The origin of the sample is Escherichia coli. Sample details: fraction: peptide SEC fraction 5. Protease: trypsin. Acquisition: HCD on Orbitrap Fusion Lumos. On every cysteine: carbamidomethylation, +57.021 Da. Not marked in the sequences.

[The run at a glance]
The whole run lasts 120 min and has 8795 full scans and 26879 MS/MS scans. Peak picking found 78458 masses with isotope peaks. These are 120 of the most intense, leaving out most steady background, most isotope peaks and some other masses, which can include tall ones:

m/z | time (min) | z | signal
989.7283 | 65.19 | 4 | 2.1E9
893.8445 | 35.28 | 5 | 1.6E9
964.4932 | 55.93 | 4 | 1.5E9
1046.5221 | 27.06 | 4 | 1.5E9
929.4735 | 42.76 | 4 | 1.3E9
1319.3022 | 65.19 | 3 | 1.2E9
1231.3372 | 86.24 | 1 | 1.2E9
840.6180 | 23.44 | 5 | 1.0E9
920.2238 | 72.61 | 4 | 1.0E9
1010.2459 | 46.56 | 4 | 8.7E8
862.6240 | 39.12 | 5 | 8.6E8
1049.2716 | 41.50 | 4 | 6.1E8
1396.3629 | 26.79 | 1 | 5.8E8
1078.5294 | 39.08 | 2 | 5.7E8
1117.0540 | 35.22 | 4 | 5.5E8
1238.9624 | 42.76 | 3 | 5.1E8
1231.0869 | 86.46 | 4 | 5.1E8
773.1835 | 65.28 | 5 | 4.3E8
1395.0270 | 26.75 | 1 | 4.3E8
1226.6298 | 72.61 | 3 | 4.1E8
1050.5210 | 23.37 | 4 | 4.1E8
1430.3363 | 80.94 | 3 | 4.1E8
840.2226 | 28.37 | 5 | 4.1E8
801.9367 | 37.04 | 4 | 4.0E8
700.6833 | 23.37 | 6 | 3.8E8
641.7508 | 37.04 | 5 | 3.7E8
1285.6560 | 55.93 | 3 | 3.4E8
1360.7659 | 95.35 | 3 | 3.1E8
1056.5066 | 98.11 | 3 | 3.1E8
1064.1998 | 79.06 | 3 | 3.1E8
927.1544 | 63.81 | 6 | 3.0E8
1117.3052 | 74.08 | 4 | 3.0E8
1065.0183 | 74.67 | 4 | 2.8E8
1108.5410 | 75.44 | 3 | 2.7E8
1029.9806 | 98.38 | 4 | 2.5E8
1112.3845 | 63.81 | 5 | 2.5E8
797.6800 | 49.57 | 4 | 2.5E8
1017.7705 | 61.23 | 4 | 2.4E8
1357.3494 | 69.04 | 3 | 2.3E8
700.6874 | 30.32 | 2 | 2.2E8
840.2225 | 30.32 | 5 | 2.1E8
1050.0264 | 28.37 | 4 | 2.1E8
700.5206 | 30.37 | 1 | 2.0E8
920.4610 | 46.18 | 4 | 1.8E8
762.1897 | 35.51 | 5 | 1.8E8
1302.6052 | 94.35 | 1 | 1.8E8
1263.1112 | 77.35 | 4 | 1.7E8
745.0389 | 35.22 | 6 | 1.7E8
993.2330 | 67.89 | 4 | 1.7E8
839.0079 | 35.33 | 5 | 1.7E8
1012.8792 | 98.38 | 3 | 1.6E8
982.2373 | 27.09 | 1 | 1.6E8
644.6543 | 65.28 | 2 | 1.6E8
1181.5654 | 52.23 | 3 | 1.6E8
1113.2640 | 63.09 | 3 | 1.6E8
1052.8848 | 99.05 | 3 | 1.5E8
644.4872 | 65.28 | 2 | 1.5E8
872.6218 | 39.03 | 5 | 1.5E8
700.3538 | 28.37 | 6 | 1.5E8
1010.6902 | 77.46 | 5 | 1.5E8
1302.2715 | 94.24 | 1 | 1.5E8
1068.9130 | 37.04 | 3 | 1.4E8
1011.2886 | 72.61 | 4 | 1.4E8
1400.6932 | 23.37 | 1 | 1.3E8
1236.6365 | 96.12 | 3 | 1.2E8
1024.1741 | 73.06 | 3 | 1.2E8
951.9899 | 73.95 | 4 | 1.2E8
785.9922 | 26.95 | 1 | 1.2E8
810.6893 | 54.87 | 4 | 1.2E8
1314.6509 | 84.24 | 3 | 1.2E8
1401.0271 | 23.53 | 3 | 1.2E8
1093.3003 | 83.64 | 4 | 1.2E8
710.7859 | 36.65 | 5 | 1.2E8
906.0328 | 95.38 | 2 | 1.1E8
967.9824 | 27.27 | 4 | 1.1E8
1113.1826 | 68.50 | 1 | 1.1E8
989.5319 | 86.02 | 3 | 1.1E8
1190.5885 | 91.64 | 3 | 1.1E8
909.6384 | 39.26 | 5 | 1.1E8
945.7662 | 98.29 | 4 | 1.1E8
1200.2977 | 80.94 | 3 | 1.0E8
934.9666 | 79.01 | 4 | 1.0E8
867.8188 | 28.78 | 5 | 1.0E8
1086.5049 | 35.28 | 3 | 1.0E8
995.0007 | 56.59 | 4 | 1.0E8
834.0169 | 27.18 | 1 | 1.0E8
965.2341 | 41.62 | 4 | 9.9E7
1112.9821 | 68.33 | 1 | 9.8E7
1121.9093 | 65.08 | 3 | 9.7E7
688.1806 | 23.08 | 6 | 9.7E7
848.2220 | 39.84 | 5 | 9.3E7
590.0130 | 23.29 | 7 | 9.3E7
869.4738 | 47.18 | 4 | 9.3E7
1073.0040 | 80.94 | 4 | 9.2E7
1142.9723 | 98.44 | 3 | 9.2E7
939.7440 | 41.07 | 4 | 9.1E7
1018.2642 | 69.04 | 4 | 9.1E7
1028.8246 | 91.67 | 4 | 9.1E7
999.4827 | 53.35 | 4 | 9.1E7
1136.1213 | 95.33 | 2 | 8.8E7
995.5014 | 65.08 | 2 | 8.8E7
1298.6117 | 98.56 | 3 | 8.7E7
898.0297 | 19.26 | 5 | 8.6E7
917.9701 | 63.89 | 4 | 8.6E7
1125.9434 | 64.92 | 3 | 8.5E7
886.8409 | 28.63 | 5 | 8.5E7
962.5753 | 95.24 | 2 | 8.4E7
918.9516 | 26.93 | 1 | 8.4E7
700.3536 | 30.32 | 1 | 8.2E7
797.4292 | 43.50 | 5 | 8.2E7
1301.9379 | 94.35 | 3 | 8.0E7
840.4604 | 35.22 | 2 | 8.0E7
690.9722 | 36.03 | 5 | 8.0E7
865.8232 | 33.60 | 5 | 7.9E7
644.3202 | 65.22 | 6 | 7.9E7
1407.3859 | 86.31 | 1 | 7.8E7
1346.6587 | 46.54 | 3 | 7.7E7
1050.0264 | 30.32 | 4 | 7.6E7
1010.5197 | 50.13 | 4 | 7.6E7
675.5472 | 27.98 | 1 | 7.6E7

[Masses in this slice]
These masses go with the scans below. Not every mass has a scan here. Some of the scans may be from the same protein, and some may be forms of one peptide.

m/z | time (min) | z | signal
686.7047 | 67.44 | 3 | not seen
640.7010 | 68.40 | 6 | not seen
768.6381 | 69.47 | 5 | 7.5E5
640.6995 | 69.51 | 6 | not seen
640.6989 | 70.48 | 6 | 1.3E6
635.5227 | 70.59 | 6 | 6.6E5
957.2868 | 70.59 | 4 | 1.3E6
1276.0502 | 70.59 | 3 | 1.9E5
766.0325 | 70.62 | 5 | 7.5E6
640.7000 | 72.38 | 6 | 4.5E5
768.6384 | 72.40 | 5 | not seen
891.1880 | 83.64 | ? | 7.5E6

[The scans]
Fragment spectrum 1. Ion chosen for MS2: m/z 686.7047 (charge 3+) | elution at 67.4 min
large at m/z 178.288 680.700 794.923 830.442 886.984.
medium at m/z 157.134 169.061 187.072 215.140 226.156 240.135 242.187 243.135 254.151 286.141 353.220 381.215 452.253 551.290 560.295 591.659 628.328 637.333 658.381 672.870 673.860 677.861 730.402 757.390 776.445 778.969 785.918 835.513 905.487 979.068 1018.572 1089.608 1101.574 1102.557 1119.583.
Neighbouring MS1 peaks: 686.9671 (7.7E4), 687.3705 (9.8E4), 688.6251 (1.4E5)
Leading candidate: EGVLAEIEQALEHHELIK - almost certain
Matched peaks: 169.06 -> b2-H2O | 187.07 -> b2 | 215.14 -> EI-CO internal | 242.19 -> y2-H2O | 243.14 -> EI internal | 286.14 -> b3 | 381.22 -> b4-H2O | 452.25 -> b5-H2O | 591.66 -> y15+++ | 673.86 -> y11++ | 680.70 -> prec-H2O+++ | 730.40 -> y12++ | 776.45 -> y6 | 785.92 -> y13-H2O++ | 794.92 -> y13++ | 830.44 -> y14++ | 886.98 -> y15++ | 905.49 -> y7 | 1018.57 -> y8 | 1089.61 -> y9

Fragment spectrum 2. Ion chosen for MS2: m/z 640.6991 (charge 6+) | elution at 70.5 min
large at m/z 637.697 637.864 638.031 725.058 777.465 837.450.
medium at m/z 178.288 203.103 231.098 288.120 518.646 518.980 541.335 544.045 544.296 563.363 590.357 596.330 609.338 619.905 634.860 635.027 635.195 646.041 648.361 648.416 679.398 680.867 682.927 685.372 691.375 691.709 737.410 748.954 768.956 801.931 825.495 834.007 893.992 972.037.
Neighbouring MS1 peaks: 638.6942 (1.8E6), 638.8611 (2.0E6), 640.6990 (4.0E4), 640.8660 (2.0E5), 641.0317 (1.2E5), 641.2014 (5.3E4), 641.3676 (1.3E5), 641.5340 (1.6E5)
Leading candidate: GLAHPLKPVVLLGSNGLTEGVLAEIE(+14.02)QALEHHELIK - less likely; alternatively GLAHPLKPVVLLGSNGLTEGVLAEIEQALE(+14.02)HHELIK - less likely; alternatively GLAHPLKPVVLLGSNGLTEGVLAEIEQALEHHE(+14.02)LIK - less likely
These differ only in where the modification sits.
Matched peaks for the first candidate: 203.10 -> TE-CO internal | 231.10 -> TE internal | 288.12 -> TEG internal | 518.65 -> b16+++ | 518.98 -> b16+++ 13C | 563.36 -> b11++ | 596.33 -> y15+++ | 609.34 -> y10++ | 619.91 -> b12++ | 637.70 -> prec-H2O^6 | 637.86 -> prec-NH3^6 | 638.03 -> prec-NH3^6 13C | 648.36 -> y17+++ | 648.42 -> b13++ | 680.87 -> y11++ | 682.93 -> b14-H2O++ | 691.38 -> y18+++ | 691.71 -> y18+++ 13C | 725.06 -> y19+++ | 737.41 -> y12++ | 748.95 -> b15++ | 768.96 -> b16-NH3++ | 777.47 -> b16++ | 801.93 -> y13++ | 825.50 -> b17-NH3++ | 834.01 -> b17++ | 837.45 -> y14++ | 893.99 -> y15++ | 972.04 -> y17++

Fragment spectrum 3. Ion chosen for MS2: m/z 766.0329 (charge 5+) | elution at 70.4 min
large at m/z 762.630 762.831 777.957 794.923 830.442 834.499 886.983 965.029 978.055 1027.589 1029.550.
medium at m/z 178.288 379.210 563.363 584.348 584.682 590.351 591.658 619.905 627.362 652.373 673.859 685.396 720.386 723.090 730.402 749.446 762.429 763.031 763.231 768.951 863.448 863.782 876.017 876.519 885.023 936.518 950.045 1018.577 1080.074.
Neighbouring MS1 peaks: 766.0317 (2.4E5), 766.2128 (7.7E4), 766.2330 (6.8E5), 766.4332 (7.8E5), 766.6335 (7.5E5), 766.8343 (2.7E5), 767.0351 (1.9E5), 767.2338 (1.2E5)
Compared with scan 1, this peptide measures about 1768.04 Da heavier. Recurring here: that scan's y8, y11++, y12++, y13++, y14++, y15++ and y15+++.
Leading candidate: GLAHPLKPVVLLGSN(+0.98)GLTEGVLAEIEQALEHHELIK - highly likely
Matched peaks: 379.21 -> b4 | 563.36 -> b11++ | 590.35 -> b18+++ | 591.66 -> y15+++ | 619.91 -> b12++ | 652.37 -> b20+++ | 673.86 -> y11++ | 685.40 -> b21+++ | 720.39 -> y19+++ | 723.09 -> b22+++ | 730.40 -> y12++ | 749.45 -> b15++ | 762.43 -> prec-H2O^5 | 762.63 -> prec-NH3^5 | 762.83 -> prec-NH3^5 13C | 763.03 -> prec-NH3^5 13C2 | 763.23 -> prec-NH3^5 13C3 | 768.95 -> b16-H2O++ | 777.96 -> b16++ | 794.92 -> y13++ | 830.44 -> y14++ | 834.50 -> b17++ | 863.45 -> y24+++ | 863.78 -> y24+++ 13C | 876.02 -> b18-H2O++ | 876.52 -> b18-H2O++ 13C | 885.02 -> b18++ | 886.98 -> y15++ | 936.52 -> y16++ | 965.03 -> y17++ | 978.06 -> b20++ | 1018.58 -> y8 | 1027.59 -> b21++ | 1029.55 -> y18++ | 1080.07 -> y19++

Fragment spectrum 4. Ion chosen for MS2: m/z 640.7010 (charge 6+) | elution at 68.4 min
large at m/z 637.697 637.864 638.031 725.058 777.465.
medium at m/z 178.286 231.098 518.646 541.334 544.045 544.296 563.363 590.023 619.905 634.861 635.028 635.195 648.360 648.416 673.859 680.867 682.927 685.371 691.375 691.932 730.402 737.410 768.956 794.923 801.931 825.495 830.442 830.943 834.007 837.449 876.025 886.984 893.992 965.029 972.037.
Leading candidate: GLAHPLKPVVLLGSNGLTEGVLAEIEQALE(+14.02)HHELIK - less likely; alternatively GLAHPLKPVVLLGSNGLTEGVLAEIEQALEHHE(+14.02)LIK - less likely; alternatively GLAHPLKPVVLLGSNGLTEGVLAEIE(+14.02)QALEHHELIK - less likely; alternatively GLAHPLKPVVLLGSNGLTEGVLAE(+14.02)IEQALEHHELIK - less likely
These differ only in where the modification sits.
Matched peaks for the first candidate: 231.10 -> TE internal | 518.65 -> b16+++ | 563.36 -> b11++ | 590.02 -> b18+++ | 619.91 -> b12++ | 637.70 -> prec-H2O^6 | 637.86 -> prec-NH3^6 | 638.03 -> prec-NH3^6 13C | 648.36 -> y17+++ | 648.42 -> b13++ | 680.87 -> y11++ | 682.93 -> b14-H2O++ | 691.38 -> y18+++ | 691.93 -> b14++ | 725.06 -> y19+++ | 737.41 -> y12++ | 768.96 -> b16-NH3++ | 777.47 -> b16++ | 801.93 -> y13++ | 825.50 -> b17-NH3++ | 834.01 -> b17++ | 837.45 -> y14++ | 876.03 -> b18-NH3++ | 893.99 -> y15++ | 972.04 -> y17++

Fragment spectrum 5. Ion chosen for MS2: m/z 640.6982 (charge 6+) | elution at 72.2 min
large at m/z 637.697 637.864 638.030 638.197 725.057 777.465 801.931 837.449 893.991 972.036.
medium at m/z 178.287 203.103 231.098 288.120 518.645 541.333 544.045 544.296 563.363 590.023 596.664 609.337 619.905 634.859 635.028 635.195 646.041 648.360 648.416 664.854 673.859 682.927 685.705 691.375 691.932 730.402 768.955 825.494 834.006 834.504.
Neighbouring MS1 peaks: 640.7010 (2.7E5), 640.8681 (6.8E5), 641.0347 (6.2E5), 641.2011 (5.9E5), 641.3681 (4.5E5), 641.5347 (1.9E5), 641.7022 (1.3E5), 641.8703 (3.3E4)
Leading candidate: GLAHPLKPVVLLGSNGLTEGVLAE(+14.02)IEQALEHHELIK - less likely
Matched peaks: 203.10 -> TE-CO internal | 231.10 -> TE internal | 288.12 -> TEG internal | 518.65 -> b16+++ | 563.36 -> b11++ | 590.02 -> b18+++ | 609.34 -> y10++ | 619.91 -> b12++ | 637.70 -> prec-H2O^6 | 637.86 -> prec-NH3^6 | 638.03 -> prec-NH3^6 13C | 638.20 -> prec-NH3^6 13C2 | 648.36 -> y17+++ | 648.42 -> b13++ | 664.85 -> y11-H2O++ | 673.86 -> y11++ | 682.93 -> b14-H2O++ | 691.38 -> y18+++ | 691.93 -> b14++ | 725.06 -> y19+++ | 730.40 -> y12++ | 768.96 -> b16-NH3++ | 777.47 -> b16++ | 801.93 -> y13++ | 825.49 -> b17-NH3++ | 834.01 -> b17++ | 834.50 -> b17++ 13C | 837.45 -> y14++ | 893.99 -> y15++ | 972.04 -> y17++

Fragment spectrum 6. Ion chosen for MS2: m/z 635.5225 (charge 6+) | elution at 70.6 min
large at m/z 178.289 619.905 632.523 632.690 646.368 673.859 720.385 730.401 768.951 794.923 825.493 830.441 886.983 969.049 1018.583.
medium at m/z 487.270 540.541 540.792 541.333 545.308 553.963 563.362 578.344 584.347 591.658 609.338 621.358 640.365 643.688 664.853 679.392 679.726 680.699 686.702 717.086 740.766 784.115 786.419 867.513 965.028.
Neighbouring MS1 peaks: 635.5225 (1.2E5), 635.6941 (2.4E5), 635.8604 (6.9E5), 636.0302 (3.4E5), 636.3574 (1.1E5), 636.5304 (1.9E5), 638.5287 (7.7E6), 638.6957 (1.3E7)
Leading candidate: GLAHPLKPVVLLGSN(-17.03)GLTEGVLAEIEQALEHHELIK - less likely
Matched peaks: 487.27 -> y12+++ | 545.31 -> y9++ | 553.96 -> y14+++ | 563.36 -> b11++ | 584.35 -> b18+++ | 591.66 -> y15+++ | 609.34 -> y10++ | 619.91 -> b12++ | 632.52 -> prec-H2O^6 | 632.69 -> prec-NH3^6 | 643.69 -> y17+++ | 646.37 -> b20+++ | 664.85 -> y11-H2O++ | 673.86 -> y11++ | 679.39 -> b21+++ | 679.73 -> b21+++ 13C | 686.70 -> y18+++ | 717.09 -> b22+++ | 720.39 -> y19+++ | 730.40 -> y12++ | 740.77 -> b23+++ | 768.95 -> b16++ | 794.92 -> y13++ | 825.49 -> b17++ | 830.44 -> y14++ | 886.98 -> y15++ | 965.03 -> y17++ | 969.05 -> b20++

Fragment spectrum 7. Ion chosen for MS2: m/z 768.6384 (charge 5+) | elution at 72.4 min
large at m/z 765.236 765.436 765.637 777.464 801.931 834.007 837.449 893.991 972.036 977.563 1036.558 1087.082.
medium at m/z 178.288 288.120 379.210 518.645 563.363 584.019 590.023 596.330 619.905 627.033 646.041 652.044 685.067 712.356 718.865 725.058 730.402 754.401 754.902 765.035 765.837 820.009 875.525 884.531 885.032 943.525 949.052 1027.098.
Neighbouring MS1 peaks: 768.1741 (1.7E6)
Leading candidate: GLAHPLKPVVLLGSNGLTEGVLAE(+14.02)IEQALEHHELIK - less likely
Matched peaks: 288.12 -> TEG internal | 379.21 -> b4 | 518.65 -> b16+++ | 563.36 -> b11++ | 590.02 -> b18+++ | 596.33 -> y15+++ | 619.91 -> b12++ | 652.04 -> b20+++ | 685.07 -> b21+++ | 725.06 -> y19+++ | 730.40 -> y12++ | 765.04 -> prec-H2O^5 | 765.24 -> prec-NH3^5 | 765.44 -> prec-NH3^5 13C | 765.64 -> prec-NH3^5 13C2 | 765.84 -> prec-NH3^5 13C3 | 777.46 -> b16++ | 801.93 -> y13++ | 834.01 -> b17++ | 837.45 -> y14++ | 875.53 -> b18-H2O++ | 884.53 -> b18++ | 885.03 -> b18++ 13C | 893.99 -> y15++ | 943.53 -> y16++ | 949.05 -> b19++ | 972.04 -> y17++ | 977.56 -> b20++ | 1027.10 -> b21++ | 1036.56 -> y18++ | 1087.08 -> y19++

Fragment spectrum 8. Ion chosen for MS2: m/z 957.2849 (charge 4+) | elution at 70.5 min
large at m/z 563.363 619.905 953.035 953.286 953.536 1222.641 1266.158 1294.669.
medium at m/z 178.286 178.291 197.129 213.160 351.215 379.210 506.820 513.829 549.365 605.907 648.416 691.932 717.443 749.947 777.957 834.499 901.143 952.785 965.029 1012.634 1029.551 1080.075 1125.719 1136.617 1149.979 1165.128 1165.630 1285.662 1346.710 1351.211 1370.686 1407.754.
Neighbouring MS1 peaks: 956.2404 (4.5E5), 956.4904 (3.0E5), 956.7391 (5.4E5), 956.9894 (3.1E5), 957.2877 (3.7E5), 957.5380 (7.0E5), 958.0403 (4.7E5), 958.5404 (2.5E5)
The same neutral mass as scan 3, at another charge and at about the same time. Recurring here: that scan's b4, b11++, b12++, b16++, b17++, y17++, y18++ and y19++.
Leading candidate: GLAHPLKPVVLLGSN(+0.98)GLTEGVLAEIEQALEHHELIK - highly likely
Matched peaks: 197.13 -> PV internal | 213.16 -> VL internal | 351.22 -> a4 | 379.21 -> b4 | 506.82 -> b10++ | 563.36 -> b11++ | 619.91 -> b12++ | 648.42 -> b13++ | 691.93 -> b14++ | 717.44 -> b7 | 777.96 -> b16++ | 834.50 -> b17++ | 901.14 -> y25+++ | 952.79 -> prec-H2O++++ | 953.04 -> prec-NH3++++ | 953.29 -> prec-NH3++++ 13C | 953.54 -> prec-NH3++++ 13C2 | 965.03 -> y17++ | 1012.63 -> b10 | 1029.55 -> y18++ | 1080.08 -> y19++ | 1125.72 -> b11 | 1136.62 -> y20++ | 1149.98 -> y32+++ | 1165.13 -> y21++ | 1165.63 -> y21++ 13C | 1222.64 -> y22++ | 1266.16 -> y23++ | 1285.66 -> y24-H2O++ | 1294.67 -> y24++ | 1346.71 -> y11 | 1351.21 -> y25++ | 1407.75 -> y26++

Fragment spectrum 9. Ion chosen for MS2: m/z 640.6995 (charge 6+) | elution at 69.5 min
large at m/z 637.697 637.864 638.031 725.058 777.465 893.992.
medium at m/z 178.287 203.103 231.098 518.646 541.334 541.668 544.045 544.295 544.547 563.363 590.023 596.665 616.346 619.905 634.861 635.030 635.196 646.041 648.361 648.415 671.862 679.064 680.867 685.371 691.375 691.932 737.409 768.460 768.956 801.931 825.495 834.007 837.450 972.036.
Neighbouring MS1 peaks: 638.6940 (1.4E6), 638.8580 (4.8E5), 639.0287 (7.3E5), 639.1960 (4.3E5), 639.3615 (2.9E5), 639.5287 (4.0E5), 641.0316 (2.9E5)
Leading candidate: GLAHPLKPVVLLGSNGLTEGVLAEIEQALEHHE(+14.02)LIK - less likely; alternatively GLAHPLKPVVLLGSNGLTEGVLAEIEQALE(+14.02)HHELIK - less likely
These differ only in where the modification sits.
Matched peaks for the first candidate: 203.10 -> TE-CO internal | 231.10 -> TE internal | 518.65 -> b16+++ | 563.36 -> b11++ | 590.02 -> b18+++ | 616.35 -> y10++ | 619.91 -> b12++ | 637.70 -> prec-H2O^6 | 637.86 -> prec-NH3^6 | 638.03 -> prec-NH3^6 13C | 648.36 -> y17+++ | 648.42 -> b13++ | 671.86 -> y11-H2O++ | 680.87 -> y11++ | 691.38 -> y18+++ | 691.93 -> b14++ | 725.06 -> y19+++ | 737.41 -> y12++ | 768.46 -> b16-H2O++ | 768.96 -> b16-NH3++ | 777.47 -> b16++ | 801.93 -> y13++ | 825.50 -> b17-NH3++ | 834.01 -> b17++ | 837.45 -> y14++ | 893.99 -> y15++ | 972.04 -> y17++

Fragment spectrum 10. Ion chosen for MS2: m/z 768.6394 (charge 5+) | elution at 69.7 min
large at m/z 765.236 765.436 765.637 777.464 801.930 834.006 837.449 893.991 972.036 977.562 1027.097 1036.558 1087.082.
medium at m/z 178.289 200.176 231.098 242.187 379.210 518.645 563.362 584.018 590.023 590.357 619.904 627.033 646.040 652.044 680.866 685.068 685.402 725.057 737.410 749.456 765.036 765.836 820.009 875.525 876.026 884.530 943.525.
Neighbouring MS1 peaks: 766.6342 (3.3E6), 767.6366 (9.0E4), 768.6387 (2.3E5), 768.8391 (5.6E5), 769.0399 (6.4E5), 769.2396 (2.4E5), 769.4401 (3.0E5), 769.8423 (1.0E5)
Leading candidate: GLAHPLKPVVLLGSNGLTEGVLAEIEQALEHHE(+14.02)LIK - less likely; alternatively GLAHPLKPVVLLGSNGLTEGVLAEIEQALE(+14.02)HHELIK - less likely; alternatively GLAHPLKPVVLLGSNGLTEGVLAEIE(+14.02)QALEHHELIK - less likely
These differ only in where the modification sits.
Matched peaks for the first candidate: 231.10 -> TE internal | 242.19 -> y2-H2O | 379.21 -> b4 | 518.65 -> b16+++ | 563.36 -> b11++ | 590.02 -> b18+++ | 590.36 -> b18+++ 13C | 619.90 -> b12++ | 652.04 -> b20+++ | 680.87 -> y11++ | 685.07 -> b21+++ | 685.40 -> b21+++ 13C | 725.06 -> y19+++ | 737.41 -> y12++ | 765.04 -> prec-H2O^5 | 765.24 -> prec-NH3^5 | 765.44 -> prec-NH3^5 13C | 765.64 -> prec-NH3^5 13C2 | 765.84 -> prec-NH3^5 13C3 | 777.46 -> b16++ | 801.93 -> y13++ | 834.01 -> b17++ | 837.45 -> y14++ | 875.53 -> b18-H2O++ | 876.03 -> b18-H2O++ 13C | 884.53 -> b18++ | 893.99 -> y15++ | 943.53 -> y16++ | 972.04 -> y17++ | 977.56 -> b20++ | 1027.10 -> b21++ | 1036.56 -> y18++ | 1087.08 -> y19++

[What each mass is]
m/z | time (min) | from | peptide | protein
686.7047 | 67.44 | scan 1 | EGVLAEIEQALEHHELIK | yhbY
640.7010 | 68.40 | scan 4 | GLAHPLKPVVLLGSNGLTEGVLAEIEQALE(+14.02)HHELIK (only a guess) | yhbY, if the peptide is right
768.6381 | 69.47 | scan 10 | GLAHPLKPVVLLGSNGLTEGVLAEIEQALEHHE(+14.02)LIK (only a guess) | yhbY, if the peptide is right
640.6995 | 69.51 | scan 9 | GLAHPLKPVVLLGSNGLTEGVLAEIEQALEHHE(+14.02)LIK (only a guess) | yhbY, if the peptide is right
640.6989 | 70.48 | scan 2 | GLAHPLKPVVLLGSNGLTEGVLAEIE(+14.02)QALEHHELIK (only a guess) | yhbY, if the peptide is right
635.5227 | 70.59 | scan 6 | GLAHPLKPVVLLGSN(-17.03)GLTEGVLAEIEQALEHHELIK (only a guess) | yhbY, if the peptide is right
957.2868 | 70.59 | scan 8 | GLAHPLKPVVLLGSN(+0.98)GLTEGVLAEIEQALEHHELIK | yhbY
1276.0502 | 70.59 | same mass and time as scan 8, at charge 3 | GLAHPLKPVVLLGSN(+0.98)GLTEGVLAEIEQALEHHELIK | yhbY
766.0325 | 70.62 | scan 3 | GLAHPLKPVVLLGSN(+0.98)GLTEGVLAEIEQALEHHELIK | yhbY
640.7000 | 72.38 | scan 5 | GLAHPLKPVVLLGSNGLTEGVLAE(+14.02)IEQALEHHELIK (only a guess) | yhbY, if the peptide is right
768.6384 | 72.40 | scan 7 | GLAHPLKPVVLLGSNGLTEGVLAE(+14.02)IEQALEHHELIK (only a guess) | yhbY, if the peptide is right
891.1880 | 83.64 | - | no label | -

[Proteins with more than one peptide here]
- Scans 1, 3 and 8: 2 peptides of RNA-binding protein YhbY (yhbY, P0AGK6). These scans cover residues 13-48 of its 97 residues. Scans 2, 4, 5, 6, 7, 9 and 10 may belong here too.